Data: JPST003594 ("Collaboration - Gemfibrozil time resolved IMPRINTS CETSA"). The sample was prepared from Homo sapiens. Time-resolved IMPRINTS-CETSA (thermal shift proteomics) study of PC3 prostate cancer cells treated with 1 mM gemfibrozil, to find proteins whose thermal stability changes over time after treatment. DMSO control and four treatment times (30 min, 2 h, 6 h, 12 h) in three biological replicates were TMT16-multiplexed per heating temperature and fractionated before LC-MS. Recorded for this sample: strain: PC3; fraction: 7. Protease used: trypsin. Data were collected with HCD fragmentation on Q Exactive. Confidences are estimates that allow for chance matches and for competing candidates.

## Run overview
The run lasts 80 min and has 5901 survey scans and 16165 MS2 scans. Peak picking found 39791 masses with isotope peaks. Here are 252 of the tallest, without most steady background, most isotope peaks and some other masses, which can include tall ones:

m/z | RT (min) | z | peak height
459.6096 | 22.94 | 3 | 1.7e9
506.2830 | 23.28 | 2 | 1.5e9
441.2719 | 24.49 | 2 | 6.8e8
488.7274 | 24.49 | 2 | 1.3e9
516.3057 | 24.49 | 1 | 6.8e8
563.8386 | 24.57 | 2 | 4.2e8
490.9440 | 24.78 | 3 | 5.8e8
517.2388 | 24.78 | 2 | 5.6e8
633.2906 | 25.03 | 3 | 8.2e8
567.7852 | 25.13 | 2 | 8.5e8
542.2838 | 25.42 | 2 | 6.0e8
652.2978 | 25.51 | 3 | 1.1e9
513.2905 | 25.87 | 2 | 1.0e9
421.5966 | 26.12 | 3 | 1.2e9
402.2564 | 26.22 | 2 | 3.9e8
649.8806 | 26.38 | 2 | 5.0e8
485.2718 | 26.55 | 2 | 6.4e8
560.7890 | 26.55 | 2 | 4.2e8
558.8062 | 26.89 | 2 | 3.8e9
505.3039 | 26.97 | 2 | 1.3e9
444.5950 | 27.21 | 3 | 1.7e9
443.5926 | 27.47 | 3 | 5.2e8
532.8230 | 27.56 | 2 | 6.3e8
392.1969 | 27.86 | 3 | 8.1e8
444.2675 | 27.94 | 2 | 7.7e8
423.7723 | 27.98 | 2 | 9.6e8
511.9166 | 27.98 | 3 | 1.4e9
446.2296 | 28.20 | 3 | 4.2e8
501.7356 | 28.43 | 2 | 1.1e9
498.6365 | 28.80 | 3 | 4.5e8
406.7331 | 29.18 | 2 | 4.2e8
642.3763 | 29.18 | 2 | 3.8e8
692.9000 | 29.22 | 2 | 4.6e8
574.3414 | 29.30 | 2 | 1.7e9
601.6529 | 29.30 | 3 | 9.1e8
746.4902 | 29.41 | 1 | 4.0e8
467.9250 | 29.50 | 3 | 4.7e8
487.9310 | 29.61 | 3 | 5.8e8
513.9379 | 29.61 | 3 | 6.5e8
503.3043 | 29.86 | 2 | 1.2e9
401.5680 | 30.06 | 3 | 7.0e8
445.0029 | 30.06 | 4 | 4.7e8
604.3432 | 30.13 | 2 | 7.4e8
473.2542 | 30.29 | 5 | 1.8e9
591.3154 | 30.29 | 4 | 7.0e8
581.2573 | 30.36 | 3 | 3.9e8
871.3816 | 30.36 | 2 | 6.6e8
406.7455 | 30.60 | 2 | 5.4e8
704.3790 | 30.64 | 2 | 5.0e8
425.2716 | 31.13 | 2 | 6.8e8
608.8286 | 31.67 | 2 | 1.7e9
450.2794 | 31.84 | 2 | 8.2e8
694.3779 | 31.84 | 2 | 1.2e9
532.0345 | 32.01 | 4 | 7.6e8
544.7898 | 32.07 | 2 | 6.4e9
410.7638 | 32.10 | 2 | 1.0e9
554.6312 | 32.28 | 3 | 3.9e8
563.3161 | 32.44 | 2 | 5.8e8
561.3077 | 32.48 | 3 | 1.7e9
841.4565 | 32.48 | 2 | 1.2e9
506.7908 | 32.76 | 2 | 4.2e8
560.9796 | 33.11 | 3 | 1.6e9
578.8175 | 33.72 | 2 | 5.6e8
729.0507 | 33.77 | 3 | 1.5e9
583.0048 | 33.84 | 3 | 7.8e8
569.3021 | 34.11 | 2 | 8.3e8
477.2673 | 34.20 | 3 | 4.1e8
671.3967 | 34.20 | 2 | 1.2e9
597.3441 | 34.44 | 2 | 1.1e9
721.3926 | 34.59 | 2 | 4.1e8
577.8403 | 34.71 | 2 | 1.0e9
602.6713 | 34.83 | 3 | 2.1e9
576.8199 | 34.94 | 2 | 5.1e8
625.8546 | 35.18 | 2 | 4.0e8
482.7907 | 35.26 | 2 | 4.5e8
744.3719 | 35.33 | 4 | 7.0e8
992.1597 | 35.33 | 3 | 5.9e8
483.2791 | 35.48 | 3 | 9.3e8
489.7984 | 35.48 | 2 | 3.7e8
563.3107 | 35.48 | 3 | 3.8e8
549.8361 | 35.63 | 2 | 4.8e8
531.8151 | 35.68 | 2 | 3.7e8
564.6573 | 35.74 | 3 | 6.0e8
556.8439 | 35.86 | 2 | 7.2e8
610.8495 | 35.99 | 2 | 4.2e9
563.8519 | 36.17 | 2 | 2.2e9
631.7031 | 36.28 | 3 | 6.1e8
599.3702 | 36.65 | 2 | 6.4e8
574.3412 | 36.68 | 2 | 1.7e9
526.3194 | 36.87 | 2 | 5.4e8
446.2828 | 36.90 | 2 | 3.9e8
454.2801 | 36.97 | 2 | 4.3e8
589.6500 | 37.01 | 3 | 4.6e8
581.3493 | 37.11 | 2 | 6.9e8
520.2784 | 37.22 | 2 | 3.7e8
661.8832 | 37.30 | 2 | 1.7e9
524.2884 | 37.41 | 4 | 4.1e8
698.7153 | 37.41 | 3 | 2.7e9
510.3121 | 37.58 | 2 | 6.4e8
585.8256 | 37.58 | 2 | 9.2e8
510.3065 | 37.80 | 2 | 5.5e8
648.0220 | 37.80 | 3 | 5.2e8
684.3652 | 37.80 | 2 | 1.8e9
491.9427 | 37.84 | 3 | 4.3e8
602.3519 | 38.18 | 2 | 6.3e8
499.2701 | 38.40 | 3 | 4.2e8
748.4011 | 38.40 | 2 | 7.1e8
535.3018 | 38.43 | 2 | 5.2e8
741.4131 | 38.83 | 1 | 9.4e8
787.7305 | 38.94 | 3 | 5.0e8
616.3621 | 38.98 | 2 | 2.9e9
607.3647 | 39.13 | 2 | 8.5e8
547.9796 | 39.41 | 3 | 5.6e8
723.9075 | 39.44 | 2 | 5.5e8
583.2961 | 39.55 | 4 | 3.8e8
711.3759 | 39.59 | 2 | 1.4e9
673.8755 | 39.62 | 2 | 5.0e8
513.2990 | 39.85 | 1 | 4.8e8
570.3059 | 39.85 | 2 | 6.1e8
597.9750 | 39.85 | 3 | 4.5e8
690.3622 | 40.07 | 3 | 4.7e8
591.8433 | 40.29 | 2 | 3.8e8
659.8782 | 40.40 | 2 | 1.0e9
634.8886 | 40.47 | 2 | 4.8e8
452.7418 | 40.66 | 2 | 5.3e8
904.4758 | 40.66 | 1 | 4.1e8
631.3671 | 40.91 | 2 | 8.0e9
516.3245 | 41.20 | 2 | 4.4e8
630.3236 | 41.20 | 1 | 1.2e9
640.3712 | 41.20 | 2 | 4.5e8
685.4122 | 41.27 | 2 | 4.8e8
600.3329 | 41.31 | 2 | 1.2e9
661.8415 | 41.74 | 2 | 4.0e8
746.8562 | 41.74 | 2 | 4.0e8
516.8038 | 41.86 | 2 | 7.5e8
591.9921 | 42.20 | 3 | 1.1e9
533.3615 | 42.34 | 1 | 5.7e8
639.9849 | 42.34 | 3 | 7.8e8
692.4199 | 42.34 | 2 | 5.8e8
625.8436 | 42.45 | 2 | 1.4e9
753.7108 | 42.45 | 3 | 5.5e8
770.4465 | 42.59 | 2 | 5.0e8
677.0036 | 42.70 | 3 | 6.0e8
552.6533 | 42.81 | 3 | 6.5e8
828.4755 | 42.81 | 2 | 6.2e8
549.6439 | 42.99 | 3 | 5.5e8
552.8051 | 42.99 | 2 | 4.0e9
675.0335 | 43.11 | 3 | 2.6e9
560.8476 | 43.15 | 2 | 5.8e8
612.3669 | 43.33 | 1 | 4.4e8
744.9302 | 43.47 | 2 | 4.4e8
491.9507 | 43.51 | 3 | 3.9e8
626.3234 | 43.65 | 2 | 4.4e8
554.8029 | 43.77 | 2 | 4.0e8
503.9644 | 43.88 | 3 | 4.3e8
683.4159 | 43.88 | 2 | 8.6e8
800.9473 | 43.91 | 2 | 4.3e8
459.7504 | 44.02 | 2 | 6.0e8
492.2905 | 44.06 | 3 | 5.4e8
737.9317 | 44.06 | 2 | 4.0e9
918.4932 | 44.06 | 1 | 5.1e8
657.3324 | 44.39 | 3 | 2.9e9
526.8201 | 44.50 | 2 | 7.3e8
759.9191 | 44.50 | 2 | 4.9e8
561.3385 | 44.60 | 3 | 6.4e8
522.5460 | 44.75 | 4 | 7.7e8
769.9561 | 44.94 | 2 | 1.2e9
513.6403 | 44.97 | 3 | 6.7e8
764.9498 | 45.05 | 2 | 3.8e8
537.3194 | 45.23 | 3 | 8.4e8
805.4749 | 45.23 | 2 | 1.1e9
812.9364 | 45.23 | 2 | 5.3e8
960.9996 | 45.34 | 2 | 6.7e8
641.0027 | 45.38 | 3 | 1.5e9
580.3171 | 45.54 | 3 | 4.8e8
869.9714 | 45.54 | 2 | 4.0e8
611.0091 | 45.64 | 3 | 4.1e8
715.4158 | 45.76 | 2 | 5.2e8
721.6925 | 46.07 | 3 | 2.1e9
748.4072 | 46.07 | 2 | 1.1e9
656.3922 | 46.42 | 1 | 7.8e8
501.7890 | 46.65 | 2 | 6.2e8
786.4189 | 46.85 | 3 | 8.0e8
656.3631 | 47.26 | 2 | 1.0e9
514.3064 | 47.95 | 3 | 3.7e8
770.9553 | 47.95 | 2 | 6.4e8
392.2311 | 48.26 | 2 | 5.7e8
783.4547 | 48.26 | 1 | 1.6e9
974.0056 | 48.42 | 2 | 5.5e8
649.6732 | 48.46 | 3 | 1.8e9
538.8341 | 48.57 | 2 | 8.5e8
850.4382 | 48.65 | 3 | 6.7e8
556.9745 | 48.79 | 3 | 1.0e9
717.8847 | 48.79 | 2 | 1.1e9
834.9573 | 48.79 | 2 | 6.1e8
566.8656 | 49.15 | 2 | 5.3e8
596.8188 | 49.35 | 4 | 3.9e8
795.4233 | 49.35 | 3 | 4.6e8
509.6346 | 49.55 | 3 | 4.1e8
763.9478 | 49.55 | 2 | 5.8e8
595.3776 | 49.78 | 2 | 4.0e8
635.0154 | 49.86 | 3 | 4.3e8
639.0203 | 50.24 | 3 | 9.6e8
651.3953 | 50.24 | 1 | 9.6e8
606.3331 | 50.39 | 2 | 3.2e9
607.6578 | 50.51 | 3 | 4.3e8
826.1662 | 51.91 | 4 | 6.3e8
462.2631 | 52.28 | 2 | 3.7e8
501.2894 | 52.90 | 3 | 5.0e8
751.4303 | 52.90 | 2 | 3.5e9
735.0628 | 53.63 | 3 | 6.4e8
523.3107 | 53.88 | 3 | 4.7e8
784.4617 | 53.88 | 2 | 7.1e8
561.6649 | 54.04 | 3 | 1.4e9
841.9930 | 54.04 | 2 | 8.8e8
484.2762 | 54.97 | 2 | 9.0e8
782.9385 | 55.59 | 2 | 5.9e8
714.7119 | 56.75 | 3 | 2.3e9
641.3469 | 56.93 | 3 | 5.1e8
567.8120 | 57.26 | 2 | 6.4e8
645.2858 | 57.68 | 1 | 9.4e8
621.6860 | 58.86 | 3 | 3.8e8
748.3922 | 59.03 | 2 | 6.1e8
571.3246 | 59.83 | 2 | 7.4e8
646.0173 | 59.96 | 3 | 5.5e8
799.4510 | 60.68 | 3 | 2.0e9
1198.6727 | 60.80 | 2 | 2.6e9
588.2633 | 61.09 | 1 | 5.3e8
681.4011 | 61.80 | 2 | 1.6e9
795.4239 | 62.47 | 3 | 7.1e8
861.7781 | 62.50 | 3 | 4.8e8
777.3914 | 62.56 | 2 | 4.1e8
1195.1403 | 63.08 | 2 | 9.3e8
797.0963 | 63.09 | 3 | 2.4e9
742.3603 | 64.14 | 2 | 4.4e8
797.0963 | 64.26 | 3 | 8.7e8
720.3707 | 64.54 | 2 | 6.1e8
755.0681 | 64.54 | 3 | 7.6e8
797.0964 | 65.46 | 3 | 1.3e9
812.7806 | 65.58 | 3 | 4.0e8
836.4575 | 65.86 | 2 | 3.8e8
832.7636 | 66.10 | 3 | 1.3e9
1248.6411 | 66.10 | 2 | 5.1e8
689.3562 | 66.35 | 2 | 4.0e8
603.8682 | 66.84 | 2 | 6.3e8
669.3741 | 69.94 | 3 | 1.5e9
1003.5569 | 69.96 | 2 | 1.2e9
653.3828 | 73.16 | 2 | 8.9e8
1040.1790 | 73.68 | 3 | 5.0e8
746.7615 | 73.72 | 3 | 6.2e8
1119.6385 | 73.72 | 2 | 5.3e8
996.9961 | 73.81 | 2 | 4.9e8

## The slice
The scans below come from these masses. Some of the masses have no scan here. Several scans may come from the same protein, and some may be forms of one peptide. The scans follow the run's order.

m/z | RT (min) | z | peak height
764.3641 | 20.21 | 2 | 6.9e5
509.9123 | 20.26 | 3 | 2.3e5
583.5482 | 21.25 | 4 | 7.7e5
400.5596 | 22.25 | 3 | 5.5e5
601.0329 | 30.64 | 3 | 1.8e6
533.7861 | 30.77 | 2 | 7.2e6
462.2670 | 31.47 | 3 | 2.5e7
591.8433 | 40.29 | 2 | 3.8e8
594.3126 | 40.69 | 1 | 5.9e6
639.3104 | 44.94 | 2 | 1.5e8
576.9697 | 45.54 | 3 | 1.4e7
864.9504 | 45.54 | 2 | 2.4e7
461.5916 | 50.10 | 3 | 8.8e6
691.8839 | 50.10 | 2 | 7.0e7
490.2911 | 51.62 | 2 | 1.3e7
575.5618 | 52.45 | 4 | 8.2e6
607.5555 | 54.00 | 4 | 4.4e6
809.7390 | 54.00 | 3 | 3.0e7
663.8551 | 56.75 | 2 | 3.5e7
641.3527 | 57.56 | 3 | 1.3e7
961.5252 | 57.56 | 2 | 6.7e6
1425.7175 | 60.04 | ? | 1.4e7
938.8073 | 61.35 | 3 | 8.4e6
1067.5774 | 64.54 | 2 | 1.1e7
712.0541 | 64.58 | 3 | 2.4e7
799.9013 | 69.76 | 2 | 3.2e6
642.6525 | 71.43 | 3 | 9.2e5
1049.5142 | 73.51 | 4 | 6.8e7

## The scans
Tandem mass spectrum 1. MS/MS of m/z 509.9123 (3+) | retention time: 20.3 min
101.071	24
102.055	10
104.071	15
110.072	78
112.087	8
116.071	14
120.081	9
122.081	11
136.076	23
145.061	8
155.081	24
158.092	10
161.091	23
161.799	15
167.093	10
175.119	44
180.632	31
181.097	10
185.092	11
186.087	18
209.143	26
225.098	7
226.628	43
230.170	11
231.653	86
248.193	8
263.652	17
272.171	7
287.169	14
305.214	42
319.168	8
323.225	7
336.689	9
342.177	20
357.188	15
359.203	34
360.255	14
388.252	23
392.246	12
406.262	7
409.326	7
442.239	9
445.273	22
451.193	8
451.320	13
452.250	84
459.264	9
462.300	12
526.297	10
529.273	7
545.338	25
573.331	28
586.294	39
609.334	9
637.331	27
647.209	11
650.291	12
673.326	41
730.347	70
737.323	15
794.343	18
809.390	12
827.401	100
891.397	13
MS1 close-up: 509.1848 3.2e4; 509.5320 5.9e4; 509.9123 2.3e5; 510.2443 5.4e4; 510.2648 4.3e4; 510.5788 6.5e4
Matches:
1. (+304.21)-M(+15.99)GQPGSGSM(+15.99)PSR (0.99)
Protein: Ataxin-2 (ATXN2, Q99700)
Identified fragments: 827.401 = y9-CH4SO; 452.250 = b1; 730.347 = y8-CH4SO; 175.119 = y1; 305.214 = tag ion; 673.326 = y7-CH4SO; 586.294 = y6-CH4SO; 359.203 = y3; 573.331 = b3-CH4SO; 637.331 = b3; 101.071 = imm(Q); 445.273 = b2-CH4SO; 342.177 = y3-NH3; 794.343 = y8; 737.323 = y7; 891.397 = y9; 650.291 = y6; 158.092 = y1-NH3; 442.239 = y4-CH4SO; 609.334 = a3; 112.087 = imm(R-NH3); 529.273 = y5-CH4SO

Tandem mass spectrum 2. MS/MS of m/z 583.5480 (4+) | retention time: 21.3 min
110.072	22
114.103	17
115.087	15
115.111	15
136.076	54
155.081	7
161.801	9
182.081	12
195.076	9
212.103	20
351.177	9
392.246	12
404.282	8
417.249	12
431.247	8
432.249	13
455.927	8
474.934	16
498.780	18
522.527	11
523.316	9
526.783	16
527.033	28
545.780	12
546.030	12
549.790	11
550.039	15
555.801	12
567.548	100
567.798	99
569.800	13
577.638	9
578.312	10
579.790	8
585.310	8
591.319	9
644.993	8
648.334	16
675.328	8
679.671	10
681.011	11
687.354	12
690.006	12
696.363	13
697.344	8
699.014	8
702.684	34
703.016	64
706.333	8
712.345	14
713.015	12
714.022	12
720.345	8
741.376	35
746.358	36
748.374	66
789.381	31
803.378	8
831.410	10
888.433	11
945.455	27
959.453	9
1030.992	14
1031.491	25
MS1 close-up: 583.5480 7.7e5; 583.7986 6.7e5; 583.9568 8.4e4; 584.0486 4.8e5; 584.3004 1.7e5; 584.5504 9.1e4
Matches: no peptide assigned

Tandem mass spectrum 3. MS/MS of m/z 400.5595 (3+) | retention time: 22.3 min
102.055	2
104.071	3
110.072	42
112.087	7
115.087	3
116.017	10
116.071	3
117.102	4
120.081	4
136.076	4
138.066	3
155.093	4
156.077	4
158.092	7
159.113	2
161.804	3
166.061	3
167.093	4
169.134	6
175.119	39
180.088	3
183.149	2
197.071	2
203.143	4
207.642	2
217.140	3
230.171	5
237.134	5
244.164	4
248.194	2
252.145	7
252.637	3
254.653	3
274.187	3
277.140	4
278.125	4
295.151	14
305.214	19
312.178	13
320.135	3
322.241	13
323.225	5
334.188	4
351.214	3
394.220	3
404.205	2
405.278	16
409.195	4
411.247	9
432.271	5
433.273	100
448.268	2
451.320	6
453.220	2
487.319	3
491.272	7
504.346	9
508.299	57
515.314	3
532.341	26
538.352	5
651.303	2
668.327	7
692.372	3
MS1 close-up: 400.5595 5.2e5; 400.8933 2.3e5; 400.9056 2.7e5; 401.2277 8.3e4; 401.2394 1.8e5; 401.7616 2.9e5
Matches:
1. (+304.21)-QVC(+57.02)PVHR (0.99)
Protein: Branched-chain-amino-acid aminotransferase, mitochondrial (BCAT2, O15382)
Identified fragments: 433.273 = b1; 508.299 = y4; 110.072 = imm(H); 175.119 = y1; 532.341 = b2; 305.214 = tag ion; 405.278 = a1; 295.151 = y2-NH3; 312.178 = y2; 504.346 = a2; 411.247 = y3; 668.327 = y5; 112.087 = imm(R-NH3); 491.272 = y4-NH3; 158.092 = y1-NH3; 237.134 = VH internal; 334.188 = PVH internal; 515.314 = b2-NH3; 394.220 = y3-NH3; 254.653 = y4^2+; 692.372 = b3; 651.303 = y5-NH3

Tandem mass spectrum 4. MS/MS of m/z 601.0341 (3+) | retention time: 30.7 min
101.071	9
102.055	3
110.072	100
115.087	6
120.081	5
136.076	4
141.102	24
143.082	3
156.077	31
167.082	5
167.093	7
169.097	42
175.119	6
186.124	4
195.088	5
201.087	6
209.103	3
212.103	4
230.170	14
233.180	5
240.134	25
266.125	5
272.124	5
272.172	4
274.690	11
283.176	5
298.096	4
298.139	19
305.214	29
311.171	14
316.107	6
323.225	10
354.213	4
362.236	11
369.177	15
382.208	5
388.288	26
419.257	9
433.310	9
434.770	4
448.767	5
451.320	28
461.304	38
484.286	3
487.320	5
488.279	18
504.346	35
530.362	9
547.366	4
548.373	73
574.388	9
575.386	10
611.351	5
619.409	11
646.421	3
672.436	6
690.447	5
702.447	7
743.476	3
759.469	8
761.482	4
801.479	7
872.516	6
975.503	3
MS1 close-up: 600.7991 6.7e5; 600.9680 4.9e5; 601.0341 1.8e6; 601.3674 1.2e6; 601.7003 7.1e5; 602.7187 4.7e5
Matches:
1. AK(+304.21)PAEAPAAAAPK(+304.21) (0.99)
Protein: Dihydrolipoyllysine-residue succinyltransferase component of 2-oxoglutarate dehydrogenase complex, mitochondrial (DLST, P36957)
Identified fragments: 548.373 = y2; 504.346 = b2; 305.214 = tag ion; 451.320 = y1; 240.134 = APA internal; 298.139 = PAE internal; 369.177 = PAEA internal; 311.171 = APAA internal; 619.409 = y3; 274.690 = y2^2+; 530.362 = y2-H2O; 433.310 = y1-H2O; 801.479 = b5; 872.516 = b6; 672.436 = b4; 382.208 = PAAAA internal; 690.447 = y4; 272.124 = AEA internal; 487.320 = b2-NH3; 761.482 = y5; 102.055 = imm(E)

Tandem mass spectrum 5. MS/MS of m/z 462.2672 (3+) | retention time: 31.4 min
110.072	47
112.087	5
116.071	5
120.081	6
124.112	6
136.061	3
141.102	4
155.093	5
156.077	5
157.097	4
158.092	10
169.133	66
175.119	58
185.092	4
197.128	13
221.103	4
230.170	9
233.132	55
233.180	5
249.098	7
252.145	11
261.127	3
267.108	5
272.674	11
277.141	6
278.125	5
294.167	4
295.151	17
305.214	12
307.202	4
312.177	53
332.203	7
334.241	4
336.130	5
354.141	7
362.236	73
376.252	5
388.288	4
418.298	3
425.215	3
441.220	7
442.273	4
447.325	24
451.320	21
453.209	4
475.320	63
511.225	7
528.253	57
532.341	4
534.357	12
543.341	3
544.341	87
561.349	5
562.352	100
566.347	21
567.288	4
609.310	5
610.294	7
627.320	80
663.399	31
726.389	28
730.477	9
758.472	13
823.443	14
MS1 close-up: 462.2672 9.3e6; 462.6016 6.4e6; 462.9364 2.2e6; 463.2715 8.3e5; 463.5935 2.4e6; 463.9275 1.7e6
Matches:
1. (+304.21)-GISPVVSEHR (0.99)
Protein: Ataxin-2 (ATXN2, Q99700)
Identified fragments: 562.352 = b3; 544.341 = b3-H2O; 627.320 = y5; 362.236 = b1; 169.133 = PV-CO internal; 475.320 = b2; 175.119 = y1; 528.253 = y4; 312.177 = y2; 110.072 = imm(H); 726.389 = y6; 447.325 = a2; 295.151 = y2-NH3; 823.443 = y7; 758.472 = b5; 197.128 = PV internal; 305.214 = tag ion; 534.357 = a3; 158.092 = y1-NH3; 730.477 = a5; 441.220 = y3; 354.141 = SEH internal; 610.294 = y5-NH3; 249.098 = EH-H2O internal; 511.225 = y4-NH3; 112.087 = imm(R-NH3); 336.130 = SEH-H2O internal; 609.310 = y5-H2O; 267.108 = EH internal; 294.167 = y2-H2O; 185.092 = SP internal; 157.097 = SP-CO internal; 334.241 = a1; 453.209 = VSEH internal

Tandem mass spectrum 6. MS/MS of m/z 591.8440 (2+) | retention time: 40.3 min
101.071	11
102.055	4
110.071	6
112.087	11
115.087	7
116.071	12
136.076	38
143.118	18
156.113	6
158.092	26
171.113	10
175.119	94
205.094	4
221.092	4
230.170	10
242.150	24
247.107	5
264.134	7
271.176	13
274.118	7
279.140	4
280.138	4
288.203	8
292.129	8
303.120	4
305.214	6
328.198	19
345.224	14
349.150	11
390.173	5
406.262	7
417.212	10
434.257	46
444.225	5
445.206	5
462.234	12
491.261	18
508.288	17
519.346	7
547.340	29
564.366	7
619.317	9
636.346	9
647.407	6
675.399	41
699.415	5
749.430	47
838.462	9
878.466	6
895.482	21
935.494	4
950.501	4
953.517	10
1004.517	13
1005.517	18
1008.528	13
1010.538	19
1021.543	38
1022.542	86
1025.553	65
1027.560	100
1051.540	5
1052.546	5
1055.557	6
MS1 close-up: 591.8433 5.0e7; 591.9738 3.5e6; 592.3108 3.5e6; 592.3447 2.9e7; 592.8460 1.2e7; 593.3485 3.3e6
Matches:
1. (+304.21)-EIQYGIR (0.99)
Protein: Branched-chain-amino-acid aminotransferase, mitochondrial (BCAT2, O15382)
Identified fragments: 175.119 = y1; 749.430 = y6; 434.257 = b1; 675.399 = b3; 136.076 = imm(Y); 547.340 = b2; 158.092 = y1-NH3; 242.150 = IQ internal; 895.482 = b5; 328.198 = y3-NH3; 491.261 = y4-NH3; 143.118 = GI-CO internal; 508.288 = y4; 345.224 = y3; 271.176 = y2-NH3; 462.234 = IQYG internal; 112.087 = imm(R-NH3); 101.071 = imm(Q); 349.150 = QYG internal; 171.113 = GI internal; 636.346 = y5; 838.462 = b4; 619.317 = y5-NH3; 292.129 = QY internal; 288.203 = y2; 519.346 = a2; 406.262 = a1; 264.134 = QY-CO internal; 647.407 = a3; 305.214 = tag ion; 221.092 = YG internal; 102.055 = imm(E)

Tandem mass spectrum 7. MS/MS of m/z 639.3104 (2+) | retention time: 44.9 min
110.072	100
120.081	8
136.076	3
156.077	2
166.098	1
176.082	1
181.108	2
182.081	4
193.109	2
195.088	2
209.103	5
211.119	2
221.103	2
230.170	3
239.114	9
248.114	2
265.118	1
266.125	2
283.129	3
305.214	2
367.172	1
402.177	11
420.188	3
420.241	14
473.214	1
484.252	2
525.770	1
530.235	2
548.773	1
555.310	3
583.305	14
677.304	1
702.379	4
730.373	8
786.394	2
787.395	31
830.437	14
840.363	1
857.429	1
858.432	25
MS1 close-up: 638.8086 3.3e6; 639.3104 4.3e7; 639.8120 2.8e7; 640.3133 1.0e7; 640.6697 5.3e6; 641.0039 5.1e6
Matches:
1. (+304.21)-DYFGAHTY (0.99)
Protein: 6-phosphogluconate dehydrogenase, decarboxylating (PGD, P52209)
Identified fragments: 110.072 = imm(H); 787.395 = b4; 858.432 = b5; 583.305 = b2; 420.241 = b1; 830.437 = a5; 402.177 = y3-H2O; 239.114 = HT internal; 120.081 = imm(F); 730.373 = b3; 209.103 = AH internal; 702.379 = a3; 182.081 = y1; 555.310 = a2; 420.188 = y3; 283.129 = y2; 136.076 = imm(Y); 266.125 = GAH internal; 181.108 = AH-CO internal; 530.235 = y5-H2O; 211.119 = HT-CO internal; 221.103 = HT-H2O internal; 305.214 = tag ion; 677.304 = y6-H2O; 840.363 = y7-H2O; 473.214 = y4-H2O; 548.773 = b7^2+; 265.118 = y2-H2O; 367.172 = GAHT internal

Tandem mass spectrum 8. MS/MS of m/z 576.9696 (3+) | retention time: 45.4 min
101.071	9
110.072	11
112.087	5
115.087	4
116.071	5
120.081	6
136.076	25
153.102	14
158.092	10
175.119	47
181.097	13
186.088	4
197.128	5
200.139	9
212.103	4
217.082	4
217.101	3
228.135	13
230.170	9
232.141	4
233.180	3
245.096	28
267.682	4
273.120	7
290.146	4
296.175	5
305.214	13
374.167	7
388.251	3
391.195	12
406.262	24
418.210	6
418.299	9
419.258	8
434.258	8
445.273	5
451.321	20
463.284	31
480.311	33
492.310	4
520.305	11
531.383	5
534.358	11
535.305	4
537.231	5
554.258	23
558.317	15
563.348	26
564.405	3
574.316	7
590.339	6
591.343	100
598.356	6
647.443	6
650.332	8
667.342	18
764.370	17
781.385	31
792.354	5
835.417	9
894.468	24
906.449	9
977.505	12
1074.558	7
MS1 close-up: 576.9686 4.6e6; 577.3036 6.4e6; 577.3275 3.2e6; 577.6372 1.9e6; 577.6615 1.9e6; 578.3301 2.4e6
Matches:
1. (+304.21)-TGQPM(+15.99)INLYTDR (0.99)
Protein: RNA-binding protein FUS (FUS, P35637)
Identified fragments: 591.343 = b3; 175.119 = y1; 463.284 = b2; 781.385 = y6; 245.096 = PM(+15.99) internal; 563.348 = a3; 136.076 = imm(Y); 406.262 = b1; 894.468 = y7; 554.258 = y4; 667.342 = y5; 305.214 = tag ion; 228.135 = IN internal; 391.195 = y3; 977.505 = y8-CH4SO; 158.092 = y1-NH3; 101.071 = imm(Q); 200.139 = IN-CO internal; 374.167 = y3-NH3; 1074.558 = y9-CH4SO; 273.120 = y2-NH3; 574.316 = b3-NH3; 537.231 = y4-NH3; 112.087 = imm(R-NH3); 445.273 = b2-H2O; 290.146 = y2; 186.088 = GQ internal; 217.082 = TD internal; 217.101 = PM(+15.99)-CO internal
Further peaks fit a co-eluting peptide: (+304.21)-ETDNAAIIM(+15.99)K(+304.21) (3+), giving 451.321 = y1; 535.305 = b2; 598.356 = y2; 650.332 = b3; 764.370 = b4; 835.417 = b5; 906.449 = b6

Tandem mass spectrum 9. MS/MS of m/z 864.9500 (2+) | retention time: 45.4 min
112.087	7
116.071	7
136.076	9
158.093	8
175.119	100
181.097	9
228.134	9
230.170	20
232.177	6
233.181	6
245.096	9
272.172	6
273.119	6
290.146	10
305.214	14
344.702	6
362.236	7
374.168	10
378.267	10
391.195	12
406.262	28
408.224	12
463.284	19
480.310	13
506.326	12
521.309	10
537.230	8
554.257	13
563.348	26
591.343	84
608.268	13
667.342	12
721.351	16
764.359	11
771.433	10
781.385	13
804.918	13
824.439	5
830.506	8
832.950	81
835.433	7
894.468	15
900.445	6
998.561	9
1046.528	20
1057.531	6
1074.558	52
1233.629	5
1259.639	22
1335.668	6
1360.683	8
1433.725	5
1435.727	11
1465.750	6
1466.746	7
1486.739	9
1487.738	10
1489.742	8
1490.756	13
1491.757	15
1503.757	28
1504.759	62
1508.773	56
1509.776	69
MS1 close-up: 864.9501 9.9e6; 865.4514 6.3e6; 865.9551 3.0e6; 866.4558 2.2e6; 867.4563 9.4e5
Same neutral mass as scan 8, in a different charge state and at about the same time. Shared peaks include scan 8's b3, y1, y2, y3, y4, y5, y6 and y7.
Matches:
1. (+304.21)-TGQPM(+15.99)INLYTDR (0.99)
Protein: RNA-binding protein FUS (FUS, P35637)
Identified fragments: 175.119 = y1; 591.343 = b3; 832.950 = precursor-CH4SO^2+; 1074.558 = y9-CH4SO; 406.262 = b1; 563.348 = a3; 1259.639 = y11-CH4SO; 463.284 = b2; 894.468 = y7; 305.214 = tag ion; 781.385 = y6; 554.257 = y4; 391.195 = y3; 667.342 = y5; 764.359 = y6-NH3; 771.433 = b5-CH4SO; 378.267 = a1; 374.168 = y3-NH3; 290.146 = y2; 136.076 = imm(Y); 998.561 = b7-CH4SO; 537.230 = y4-NH3; 158.093 = y1-NH3; 835.433 = b5; 112.087 = imm(R-NH3); 273.119 = y2-NH3

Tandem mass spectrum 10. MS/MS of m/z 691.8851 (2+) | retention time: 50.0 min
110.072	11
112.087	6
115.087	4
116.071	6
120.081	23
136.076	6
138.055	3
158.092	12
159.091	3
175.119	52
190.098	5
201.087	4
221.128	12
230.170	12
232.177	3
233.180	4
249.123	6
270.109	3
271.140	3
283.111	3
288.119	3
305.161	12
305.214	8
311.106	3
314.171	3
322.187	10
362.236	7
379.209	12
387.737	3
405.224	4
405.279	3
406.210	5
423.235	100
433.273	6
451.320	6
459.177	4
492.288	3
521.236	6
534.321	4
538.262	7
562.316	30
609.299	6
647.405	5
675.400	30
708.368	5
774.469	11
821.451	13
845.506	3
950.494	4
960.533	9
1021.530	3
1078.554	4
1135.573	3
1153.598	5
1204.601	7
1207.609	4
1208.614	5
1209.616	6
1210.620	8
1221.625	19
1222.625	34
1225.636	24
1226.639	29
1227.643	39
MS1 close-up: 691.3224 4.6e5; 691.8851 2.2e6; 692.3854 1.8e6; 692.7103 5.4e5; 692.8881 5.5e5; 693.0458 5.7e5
Matches:
1. (+304.21)-GAEIVADTFR (0.99)
Protein: Putative hydrolase DDAH2 (DDAH2, O95865)
Identified fragments: 423.235 = y3; 175.119 = y1; 675.400 = b4; 562.316 = b3; 120.081 = imm(F); 821.451 = y7; 221.128 = TF-CO internal; 305.161 = y2-NH3; 158.092 = y1-NH3; 774.469 = b5; 322.187 = y2; 960.533 = b7; 305.214 = tag ion; 362.236 = b1; 538.262 = y4; 249.123 = TF internal; 521.236 = y4-NH3; 433.273 = b2; 609.299 = y5; 112.087 = imm(R-NH3); 708.368 = y6; 406.210 = y3-NH3; 647.405 = a4; 534.321 = a3; 405.224 = y3-H2O; 201.087 = AE internal; 950.494 = y8; 845.506 = b6; 1021.530 = y9; 288.119 = ADT internal; 314.171 = AEI internal; 405.279 = a2; 270.109 = ADT-H2O internal

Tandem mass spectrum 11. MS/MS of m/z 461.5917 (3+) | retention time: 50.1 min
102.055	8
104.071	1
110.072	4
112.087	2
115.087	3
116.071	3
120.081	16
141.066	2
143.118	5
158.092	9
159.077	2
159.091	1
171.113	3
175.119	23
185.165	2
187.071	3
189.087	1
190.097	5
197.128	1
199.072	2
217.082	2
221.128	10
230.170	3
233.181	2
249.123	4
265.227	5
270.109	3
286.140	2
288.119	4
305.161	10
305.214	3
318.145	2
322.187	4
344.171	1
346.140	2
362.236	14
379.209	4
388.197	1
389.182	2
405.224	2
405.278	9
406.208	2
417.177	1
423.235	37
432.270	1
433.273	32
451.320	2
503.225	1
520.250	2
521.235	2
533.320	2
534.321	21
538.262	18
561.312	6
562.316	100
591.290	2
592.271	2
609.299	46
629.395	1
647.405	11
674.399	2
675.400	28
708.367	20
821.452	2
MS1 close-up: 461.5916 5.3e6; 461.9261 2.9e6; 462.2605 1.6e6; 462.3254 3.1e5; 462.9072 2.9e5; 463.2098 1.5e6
The same neutral mass as scan 10, in a different charge state and at about the same time. Shared peaks include that scan's b4, y1, y2, y3, y4, y5, y6 and y7.
Matches:
1. (+304.21)-GAEIVADTFR (0.99)
Protein: Putative hydrolase DDAH2 (DDAH2, O95865)
Identified fragments: 562.316 = b3; 609.299 = y5; 423.235 = y3; 433.273 = b2; 675.400 = b4; 175.119 = y1; 534.321 = a3; 708.367 = y6; 538.262 = y4; 120.081 = imm(F); 362.236 = b1; 647.405 = a4; 221.128 = TF-CO internal; 305.161 = y2-NH3; 405.278 = a2; 158.092 = y1-NH3; 102.055 = imm(E); 143.118 = VA-CO internal; 322.187 = y2; 288.119 = ADT internal; 249.123 = TF internal; 270.109 = ADT-H2O internal; 171.113 = VA internal; 305.214 = tag ion; 187.071 = AD internal; 406.208 = y3-NH3; 591.290 = y5-H2O; 520.250 = y4-H2O; 405.224 = y3-H2O; 521.235 = y4-NH3; 821.452 = y7; 592.271 = y5-NH3; 112.087 = imm(R-NH3); 159.077 = AD-CO internal; 286.140 = VAD internal; 199.072 = DT-H2O internal; 217.082 = DT internal; 189.087 = DT-CO internal

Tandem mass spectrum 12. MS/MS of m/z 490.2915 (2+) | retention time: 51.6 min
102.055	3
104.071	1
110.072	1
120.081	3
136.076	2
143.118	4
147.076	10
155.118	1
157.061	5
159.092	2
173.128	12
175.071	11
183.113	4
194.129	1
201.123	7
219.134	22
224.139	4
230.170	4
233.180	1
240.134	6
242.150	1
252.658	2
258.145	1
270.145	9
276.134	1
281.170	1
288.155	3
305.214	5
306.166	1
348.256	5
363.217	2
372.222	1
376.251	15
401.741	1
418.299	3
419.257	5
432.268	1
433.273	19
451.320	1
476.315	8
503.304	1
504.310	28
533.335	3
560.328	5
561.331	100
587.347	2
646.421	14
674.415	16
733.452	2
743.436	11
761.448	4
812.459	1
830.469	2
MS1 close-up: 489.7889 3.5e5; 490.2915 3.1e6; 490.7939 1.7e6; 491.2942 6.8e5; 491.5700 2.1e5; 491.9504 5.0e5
Matches:
1. (+304.21)-AGAGLSSL (0.99)
Protein: Putative hydrolase DDAH2 (DDAH2, O95865)
Identified fragments: 561.331 = b4; 504.310 = b3; 219.134 = y2; 433.273 = b2; 674.415 = b5; 376.251 = b1; 646.421 = a5; 175.071 = SS internal; 743.436 = b6-H2O; 147.076 = SS-CO internal; 476.315 = a3; 201.123 = y2-H2O; 240.134 = GLS-H2O internal; 157.061 = SS-H2O internal; 348.256 = a1; 305.214 = tag ion; 761.448 = b6; 533.335 = a4; 288.155 = y3-H2O; 733.452 = a6; 830.469 = b7-H2O; 258.145 = GLS internal; 242.150 = AGL internal; 306.166 = y3

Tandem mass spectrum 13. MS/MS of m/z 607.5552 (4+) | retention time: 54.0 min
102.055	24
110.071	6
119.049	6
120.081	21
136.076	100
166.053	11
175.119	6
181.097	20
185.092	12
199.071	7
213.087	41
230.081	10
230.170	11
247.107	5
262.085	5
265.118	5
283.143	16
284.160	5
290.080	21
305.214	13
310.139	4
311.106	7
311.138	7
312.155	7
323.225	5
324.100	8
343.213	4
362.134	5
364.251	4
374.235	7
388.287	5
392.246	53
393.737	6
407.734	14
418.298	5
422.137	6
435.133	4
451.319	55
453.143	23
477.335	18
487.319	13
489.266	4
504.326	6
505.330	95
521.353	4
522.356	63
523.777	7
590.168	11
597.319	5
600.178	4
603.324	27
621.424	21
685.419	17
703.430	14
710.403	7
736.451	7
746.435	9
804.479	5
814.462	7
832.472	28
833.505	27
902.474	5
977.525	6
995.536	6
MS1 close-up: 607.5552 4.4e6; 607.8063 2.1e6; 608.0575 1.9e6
Matches:
1. (+304.21)-SLPTEYC(+57.02)EYM(+15.99)PDVAK(+304.21) (0.99)
Protein: Density-regulated protein (DENR, O43583)
Identified fragments: 136.076 = imm(Y); 505.330 = b2; 522.356 = y2; 451.319 = y1; 392.246 = b1; 213.087 = PD internal; 832.472 = b5; 833.505 = y5; 102.055 = imm(E); 453.143 = EYC(+57.02) internal; 290.080 = C(+57.02)E internal; 621.424 = y3; 477.335 = a2; 685.419 = b4-H2O; 703.430 = b4; 305.214 = tag ion; 487.319 = b2-H2O; 185.092 = PD-CO internal; 324.100 = YC(+57.02) internal; 736.451 = y4; 312.155 = PDV internal; 814.462 = b5-H2O; 311.106 = YM(+15.99) internal; 977.525 = b6-H2O; 995.536 = b6; 262.085 = C(+57.02)E-CO internal; 804.479 = a5; 364.251 = a1; 435.133 = EYC(+57.02)-H2O internal; 600.178 = C(+57.02)EYM(+15.99) internal

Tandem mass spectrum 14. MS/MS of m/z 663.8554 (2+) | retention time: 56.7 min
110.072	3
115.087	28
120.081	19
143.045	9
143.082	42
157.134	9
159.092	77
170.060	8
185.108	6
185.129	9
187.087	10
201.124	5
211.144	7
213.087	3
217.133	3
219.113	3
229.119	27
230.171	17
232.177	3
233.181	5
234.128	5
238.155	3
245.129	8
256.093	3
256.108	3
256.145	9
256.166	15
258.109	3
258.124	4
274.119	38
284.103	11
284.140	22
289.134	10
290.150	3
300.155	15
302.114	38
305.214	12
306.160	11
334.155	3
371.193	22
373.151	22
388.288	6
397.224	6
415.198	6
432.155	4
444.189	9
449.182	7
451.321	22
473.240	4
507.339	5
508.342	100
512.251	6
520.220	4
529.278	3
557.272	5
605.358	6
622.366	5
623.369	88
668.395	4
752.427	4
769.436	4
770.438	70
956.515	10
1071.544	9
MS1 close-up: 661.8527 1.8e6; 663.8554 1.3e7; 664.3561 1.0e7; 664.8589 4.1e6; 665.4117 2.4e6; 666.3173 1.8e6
Matches:
1. AAIDWFDGK(+304.21) (0.99)
Protein: RNA-binding protein FUS (FUS, P35637) (or a close relative)
Identified fragments: 508.342 = y2; 623.369 = y3; 159.092 = imm(W); 770.438 = y4; 143.082 = b2; 302.114 = DW internal; 274.119 = DW-CO internal; 115.087 = a2; 229.119 = ID internal; 371.193 = b4; 451.321 = y1; 120.081 = imm(F); 256.166 = b3; 300.155 = AID internal; 305.214 = tag ion; 306.160 = WF-CO internal; 956.515 = y5; 1071.544 = y6; 185.129 = AI internal; 157.134 = AI-CO internal; 449.182 = DWF internal; 605.358 = y3-H2O; 415.198 = IDW internal; 557.272 = b5; 201.124 = ID-CO internal; 752.427 = y4-H2O; 334.155 = WF internal; 238.155 = b3-H2O; 529.278 = a5

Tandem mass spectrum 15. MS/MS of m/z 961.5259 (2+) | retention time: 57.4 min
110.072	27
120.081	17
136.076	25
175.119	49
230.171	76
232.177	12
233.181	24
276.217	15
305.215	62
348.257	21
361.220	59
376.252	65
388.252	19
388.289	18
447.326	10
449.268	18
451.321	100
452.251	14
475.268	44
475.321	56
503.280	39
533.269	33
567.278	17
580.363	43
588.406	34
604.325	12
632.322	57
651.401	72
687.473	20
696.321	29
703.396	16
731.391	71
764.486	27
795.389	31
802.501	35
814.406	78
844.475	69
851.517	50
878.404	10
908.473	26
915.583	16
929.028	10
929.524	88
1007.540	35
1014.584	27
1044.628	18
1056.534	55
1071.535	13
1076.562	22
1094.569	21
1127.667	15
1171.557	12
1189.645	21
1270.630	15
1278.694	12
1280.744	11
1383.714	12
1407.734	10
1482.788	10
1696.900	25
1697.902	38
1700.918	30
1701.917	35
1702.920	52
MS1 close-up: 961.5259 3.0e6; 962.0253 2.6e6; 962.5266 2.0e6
Matches:
1. (+304.21)-M(+15.99)DEVLYSIAEK(+304.21) (0.99)
Protein: Thioredoxin-like protein 4A (TXNL4A, P83876)
Identified fragments: 451.321 = y1; 929.524 = precursor-CH4SO^2+; 651.401 = y3; 731.391 = b4-CH4SO; 844.475 = b5-CH4SO; 305.215 = tag ion; 632.322 = b3-CH4SO; 851.517 = y5; 580.363 = y2; 503.280 = b2-CH4SO; 1007.540 = b6-CH4SO; 795.389 = b4; 696.321 = b3; 1014.584 = y6; 764.486 = y4; 908.473 = b5; 136.076 = imm(Y); 1094.569 = b7-CH4SO; 567.278 = b2; 1127.667 = y7; 452.251 = b1; 1071.535 = b6; 1278.694 = b9-CH4SO; 1407.734 = b10-CH4SO

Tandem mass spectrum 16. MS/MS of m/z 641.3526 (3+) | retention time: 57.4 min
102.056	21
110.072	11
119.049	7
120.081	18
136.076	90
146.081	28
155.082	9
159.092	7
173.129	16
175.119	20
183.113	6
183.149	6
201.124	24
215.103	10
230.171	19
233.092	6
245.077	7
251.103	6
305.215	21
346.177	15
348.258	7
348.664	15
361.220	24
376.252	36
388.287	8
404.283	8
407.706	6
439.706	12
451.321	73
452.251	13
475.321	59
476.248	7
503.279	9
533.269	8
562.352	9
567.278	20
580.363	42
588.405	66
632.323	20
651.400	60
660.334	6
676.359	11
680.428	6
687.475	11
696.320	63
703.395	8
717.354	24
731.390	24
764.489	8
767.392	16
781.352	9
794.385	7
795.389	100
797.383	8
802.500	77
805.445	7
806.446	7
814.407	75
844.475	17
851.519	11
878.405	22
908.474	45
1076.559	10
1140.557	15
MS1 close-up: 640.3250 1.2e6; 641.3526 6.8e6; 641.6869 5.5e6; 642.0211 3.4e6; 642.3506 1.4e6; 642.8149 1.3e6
The same neutral mass as scan 15, at another charge and at about the same time. The peaks in common include scan 15's b3, b4, b5, y1, y2, y3, y4 and y5.
Matches:
1. (+304.21)-M(+15.99)DEVLYSIAEK(+304.21) (0.99)
Protein: Thioredoxin-like protein 4A (TXNL4A, P83876)
Identified fragments: 795.389 = b4; 136.076 = imm(Y); 451.321 = y1; 696.320 = b3; 651.400 = y3; 908.474 = b5; 580.363 = y2; 731.390 = b4-CH4SO; 102.056 = imm(E); 305.215 = tag ion; 632.323 = b3-CH4SO; 567.278 = b2; 844.475 = b5-CH4SO; 767.392 = a4; 1140.557 = b7-H2O; 452.251 = b1; 851.519 = y5; 562.352 = y2-H2O; 503.279 = b2-CH4SO; 764.489 = y4
Further peaks fit a co-eluting peptide: (+304.21)-AVLVDLEPGTM(+15.99)DSVR (3+), giving 175.119 = y1; 361.220 = y3; 475.321 = b2; 476.248 = y4; 588.405 = b3; 687.475 = b4; 781.352 = y7; 802.500 = b5; 878.405 = y8

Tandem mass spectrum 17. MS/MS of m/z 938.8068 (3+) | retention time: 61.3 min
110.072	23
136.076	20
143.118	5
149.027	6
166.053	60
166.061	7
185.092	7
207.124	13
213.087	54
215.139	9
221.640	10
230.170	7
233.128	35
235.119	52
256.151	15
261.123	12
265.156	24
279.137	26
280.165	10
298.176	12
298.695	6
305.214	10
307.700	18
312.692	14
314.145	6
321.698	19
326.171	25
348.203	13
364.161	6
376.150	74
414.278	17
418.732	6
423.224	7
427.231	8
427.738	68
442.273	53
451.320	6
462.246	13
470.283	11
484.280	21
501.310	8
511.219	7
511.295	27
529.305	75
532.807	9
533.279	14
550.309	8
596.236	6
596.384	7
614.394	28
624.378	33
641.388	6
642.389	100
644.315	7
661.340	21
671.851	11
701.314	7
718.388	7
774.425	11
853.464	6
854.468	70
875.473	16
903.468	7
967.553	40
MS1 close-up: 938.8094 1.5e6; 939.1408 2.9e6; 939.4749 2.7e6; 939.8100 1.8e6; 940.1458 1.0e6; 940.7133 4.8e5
Matches:
1. (+304.21)-HSLPDLPYDYGALEPHINAQIM(+15.99) (0.90)
Protein: Superoxide dismutase [Mn], mitochondrial (SOD2, P04179)
Identified fragments: 642.389 = b3; 529.305 = b2; 376.150 = PYD internal; 854.468 = b5; 427.738 = b5^2+; 166.053 = y1; 213.087 = PD internal; 442.273 = b1; 235.119 = PH internal; 967.553 = b6; 233.128 = PY-CO internal; 624.378 = b3-H2O; 614.394 = a3; 511.295 = b2-H2O; 279.137 = y2; 326.171 = LPD internal; 265.156 = b2^2+; 110.072 = imm(H); 484.280 = b6^2+; 661.340 = PHINAQ internal; 136.076 = imm(Y); 321.698 = b3^2+; 414.278 = a1; 875.473 = y8-CH4SO; 256.151 = b2-H2O^2+; 312.692 = b3-H2O^2+; 533.279 = PHINA internal; 462.246 = PHIN internal; 207.124 = PH-CO internal; 348.203 = PHI internal; 261.123 = PY internal; 298.176 = SLP internal; 671.851 = b9^2+; 305.214 = tag ion; 280.165 = SLP-H2O internal; 221.640 = b1^2+; 532.807 = b7^2+; 215.139 = y2-CH4SO; 501.310 = a2; 427.231 = INAQ internal; 701.314 = PDLPYD internal; 423.224 = PDLP internal; 185.092 = PD-CO internal; 596.236 = PYDYG internal; 314.145 = NAQ internal; 418.732 = b5-H2O^2+; 364.161 = EPH internal

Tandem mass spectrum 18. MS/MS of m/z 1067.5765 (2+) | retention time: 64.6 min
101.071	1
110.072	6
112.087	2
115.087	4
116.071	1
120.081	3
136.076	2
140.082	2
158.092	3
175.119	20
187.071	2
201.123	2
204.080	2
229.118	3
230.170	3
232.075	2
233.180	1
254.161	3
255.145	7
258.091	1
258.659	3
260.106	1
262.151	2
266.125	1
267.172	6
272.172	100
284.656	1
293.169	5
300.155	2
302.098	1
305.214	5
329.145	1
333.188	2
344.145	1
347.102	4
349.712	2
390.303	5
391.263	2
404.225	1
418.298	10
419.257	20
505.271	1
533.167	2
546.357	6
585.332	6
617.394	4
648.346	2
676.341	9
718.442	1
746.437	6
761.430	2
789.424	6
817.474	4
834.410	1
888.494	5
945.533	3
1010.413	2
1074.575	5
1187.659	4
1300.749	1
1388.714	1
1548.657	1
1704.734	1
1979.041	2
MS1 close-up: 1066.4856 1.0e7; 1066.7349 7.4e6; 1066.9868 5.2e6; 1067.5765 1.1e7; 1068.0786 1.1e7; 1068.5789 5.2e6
Matches:
1. (+304.21)-LQAEAQELLGYQVDPR (0.99)
Protein: Large ribosomal subunit protein mL64 (GADD45GIP1, Q8TAE8)
Identified fragments: 272.172 = y2; 175.119 = y1; 418.298 = b1; 255.145 = y2-NH3; 546.357 = b2; 746.437 = b4; 1074.575 = b7; 390.303 = a1; 305.214 = tag ion; 817.474 = b5; 1187.659 = b8; 617.394 = b3; 158.092 = y1-NH3; 945.533 = b6; 254.161 = y2-H2O; 112.087 = imm(R-NH3); 136.076 = imm(Y); 1300.749 = b9; 834.410 = y7; 1388.714 = y12; 329.145 = QAE internal; 101.071 = imm(Q); 718.442 = a4

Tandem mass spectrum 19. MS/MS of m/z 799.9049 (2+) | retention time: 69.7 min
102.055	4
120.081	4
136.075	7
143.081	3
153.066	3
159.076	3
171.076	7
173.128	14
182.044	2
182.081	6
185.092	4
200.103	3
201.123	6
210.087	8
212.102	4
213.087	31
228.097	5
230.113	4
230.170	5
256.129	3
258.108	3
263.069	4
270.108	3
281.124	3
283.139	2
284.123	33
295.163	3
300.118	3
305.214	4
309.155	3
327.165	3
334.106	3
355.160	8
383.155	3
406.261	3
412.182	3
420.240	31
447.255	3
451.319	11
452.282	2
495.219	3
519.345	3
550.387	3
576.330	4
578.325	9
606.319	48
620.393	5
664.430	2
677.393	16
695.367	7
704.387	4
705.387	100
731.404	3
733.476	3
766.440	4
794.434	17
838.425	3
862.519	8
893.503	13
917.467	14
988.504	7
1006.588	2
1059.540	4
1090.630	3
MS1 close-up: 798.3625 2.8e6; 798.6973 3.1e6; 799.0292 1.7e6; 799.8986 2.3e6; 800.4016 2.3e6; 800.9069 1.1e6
Matches:
1. (+304.21)-DWVPDAAGTSLY (0.99)
Protein: Branched-chain-amino-acid aminotransferase, mitochondrial (BCAT2, O15382)
Identified fragments: 705.387 = b3; 606.319 = b2; 284.123 = PDA internal; 213.087 = PD internal; 420.240 = b1; 677.393 = a3; 917.467 = b5; 173.128 = SL-CO internal; 578.325 = a2; 355.160 = PDAA internal; 136.075 = imm(Y); 988.504 = b6; 182.081 = y1; 201.123 = SL internal; 185.092 = PD-CO internal; 305.214 = tag ion; 230.113 = AGT internal; 1059.540 = b7; 212.102 = AGT-H2O internal; 295.163 = y2; 143.081 = AA internal; 258.108 = DAA internal; 200.103 = AAG internal; 159.076 = GT internal; 412.182 = PDAAG internal

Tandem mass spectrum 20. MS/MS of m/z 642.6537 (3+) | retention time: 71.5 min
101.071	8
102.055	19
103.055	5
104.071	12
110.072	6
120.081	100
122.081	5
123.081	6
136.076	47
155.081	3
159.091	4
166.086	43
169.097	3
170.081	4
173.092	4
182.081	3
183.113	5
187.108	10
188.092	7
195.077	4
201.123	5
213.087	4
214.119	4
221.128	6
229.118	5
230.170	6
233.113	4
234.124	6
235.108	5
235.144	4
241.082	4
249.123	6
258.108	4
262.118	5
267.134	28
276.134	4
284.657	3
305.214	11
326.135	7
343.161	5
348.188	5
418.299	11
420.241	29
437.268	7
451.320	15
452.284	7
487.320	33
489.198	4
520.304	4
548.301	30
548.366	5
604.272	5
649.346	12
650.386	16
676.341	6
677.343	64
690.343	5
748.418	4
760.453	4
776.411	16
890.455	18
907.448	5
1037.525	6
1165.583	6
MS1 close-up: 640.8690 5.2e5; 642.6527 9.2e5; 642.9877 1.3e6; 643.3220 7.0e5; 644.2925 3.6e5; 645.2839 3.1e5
Matches: no reliable match

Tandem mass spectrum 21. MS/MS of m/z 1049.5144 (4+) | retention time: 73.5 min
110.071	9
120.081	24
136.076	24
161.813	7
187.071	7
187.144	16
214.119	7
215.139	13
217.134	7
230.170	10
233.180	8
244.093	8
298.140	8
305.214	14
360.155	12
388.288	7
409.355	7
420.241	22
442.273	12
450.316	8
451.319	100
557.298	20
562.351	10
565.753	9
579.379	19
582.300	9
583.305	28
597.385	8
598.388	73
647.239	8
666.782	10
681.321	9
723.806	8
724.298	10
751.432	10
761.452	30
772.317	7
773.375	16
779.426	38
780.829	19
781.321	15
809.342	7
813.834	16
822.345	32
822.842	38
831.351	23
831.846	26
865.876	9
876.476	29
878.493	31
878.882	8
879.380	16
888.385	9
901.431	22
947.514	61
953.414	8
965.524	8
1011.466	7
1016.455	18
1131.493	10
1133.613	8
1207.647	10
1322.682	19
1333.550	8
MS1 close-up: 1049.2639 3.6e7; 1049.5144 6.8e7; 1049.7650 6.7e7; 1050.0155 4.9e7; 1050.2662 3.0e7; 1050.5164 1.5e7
Matches:
1. (+304.21)-HDSEQDNSDN(+0.98)NTIFVQGLGENVTIESVADYFK(+304.21) (0.30)
2. (+304.21)-HDSEQDNSDNN(+0.98)TIFVQGLGENVTIESVADYFK(+304.21) (0.30)
3. (+304.21)-HDSEQDN(+0.98)SDNNTIFVQGLGENVTIESVADYFK(+304.21) (0.15)
4. (+304.21)-HDSEQDNSDNNTIFVQGLGENVTIESVADYFK(+304.21) at M+1 (0.15)
Protein: RNA-binding protein FUS (FUS, P35637)
Identified fragments (top candidate): 451.319 = y1; 598.388 = y2; 947.514 = y5; 779.426 = y11-H2O^2+; 822.842 = b12-H2O^2+; 761.452 = y3; 876.476 = y4; 831.846 = b12^2+; 120.081 = imm(F); 136.076 = imm(Y); 901.431 = b5; 557.298 = b2; 1016.455 = b6; 773.375 = b4; 187.144 = TI-CO internal; 879.380 = b13-H2O^2+; 781.321 = b11^2+; 305.214 = tag ion; 215.139 = TI internal; 442.273 = b1; 724.298 = b10^2+; 666.782 = b9^2+; 565.753 = b7^2+; 888.385 = b13^2+; 110.071 = imm(H); 1133.613 = y7; 244.093 = QD internal; 953.414 = b14-NH3^2+; 214.119 = NV internal; 187.071 = GE internal; 772.317 = b11-H2O^2+

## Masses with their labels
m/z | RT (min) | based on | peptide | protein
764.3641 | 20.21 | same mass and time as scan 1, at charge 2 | (+304.21)-M(+15.99)GQPGSGSM(+15.99)PSR | ATXN2
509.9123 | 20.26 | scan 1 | (+304.21)-M(+15.99)GQPGSGSM(+15.99)PSR | ATXN2
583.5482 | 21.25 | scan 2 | unlabelled | -
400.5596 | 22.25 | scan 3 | (+304.21)-QVC(+57.02)PVHR | BCAT2
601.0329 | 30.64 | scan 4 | AK(+304.21)PAEAPAAAAPK(+304.21) | DLST
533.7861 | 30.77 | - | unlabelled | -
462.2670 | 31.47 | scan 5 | (+304.21)-GISPVVSEHR | ATXN2
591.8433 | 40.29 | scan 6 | (+304.21)-EIQYGIR | BCAT2
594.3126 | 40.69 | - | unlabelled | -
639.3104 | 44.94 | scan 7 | (+304.21)-DYFGAHTY | PGD
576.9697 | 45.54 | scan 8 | (+304.21)-TGQPM(+15.99)INLYTDR | FUS
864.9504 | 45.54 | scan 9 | (+304.21)-TGQPM(+15.99)INLYTDR | FUS
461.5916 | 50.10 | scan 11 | (+304.21)-GAEIVADTFR | DDAH2
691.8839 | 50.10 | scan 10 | (+304.21)-GAEIVADTFR | DDAH2
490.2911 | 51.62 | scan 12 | (+304.21)-AGAGLSSL | DDAH2
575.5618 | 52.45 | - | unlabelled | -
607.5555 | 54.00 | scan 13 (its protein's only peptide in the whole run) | (+304.21)-SLPTEYC(+57.02)EYM(+15.99)PDVAK(+304.21) | DENR (rests on one peptide)
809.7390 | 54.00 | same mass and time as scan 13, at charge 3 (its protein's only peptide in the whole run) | (+304.21)-SLPTEYC(+57.02)EYM(+15.99)PDVAK(+304.21) | DENR (rests on one peptide)
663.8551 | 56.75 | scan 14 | AAIDWFDGK(+304.21) | FUS (or a close relative)
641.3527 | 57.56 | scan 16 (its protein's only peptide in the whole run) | (+304.21)-M(+15.99)DEVLYSIAEK(+304.21) | TXNL4A (rests on one peptide)
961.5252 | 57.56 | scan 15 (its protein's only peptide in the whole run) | (+304.21)-M(+15.99)DEVLYSIAEK(+304.21) | TXNL4A (rests on one peptide)
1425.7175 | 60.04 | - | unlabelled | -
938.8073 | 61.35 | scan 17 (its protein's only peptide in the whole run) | (+304.21)-HSLPDLPYDYGALEPHINAQIM(+15.99) | SOD2 (rests on one peptide)
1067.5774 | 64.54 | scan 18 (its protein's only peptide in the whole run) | (+304.21)-LQAEAQELLGYQVDPR | GADD45GIP1 (rests on one peptide)
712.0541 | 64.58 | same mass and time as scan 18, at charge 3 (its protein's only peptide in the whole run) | (+304.21)-LQAEAQELLGYQVDPR | GADD45GIP1 (rests on one peptide)
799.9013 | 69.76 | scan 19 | (+304.21)-DWVPDAAGTSLY | BCAT2
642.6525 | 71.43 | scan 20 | unlabelled | -
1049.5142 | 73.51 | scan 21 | (+304.21)-HDSEQDNSDN(+0.98)NTIFVQGLGENVTIESVADYFK(+304.21) (modification uncertain) | FUS

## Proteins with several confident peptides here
- Scans 1 and 5: 2 peptides of Ataxin-2 (ATXN2, Q99700). These scans cover residues 516-527 and 782-791 of its 1313 residues.
- Scans 3, 6 and 19: 3 peptides of Branched-chain-amino-acid aminotransferase, mitochondrial (BCAT2, O15382). These scans cover residues 157-168, 343-349 and 378-384 of its 392 residues.
- Scans 8, 9, 14 and 21: 3 peptides of RNA-binding protein FUS (FUS, P35637). These scans cover residues 275-306, 317-328 and 349-357 of its 526 residues. 1 of the peptides could also come from a close relative.
- Scans 10, 11 and 12: 2 peptides of Putative hydrolase DDAH2 (DDAH2, O95865). These scans cover residues 148-157 and 268-275 of its 285 residues.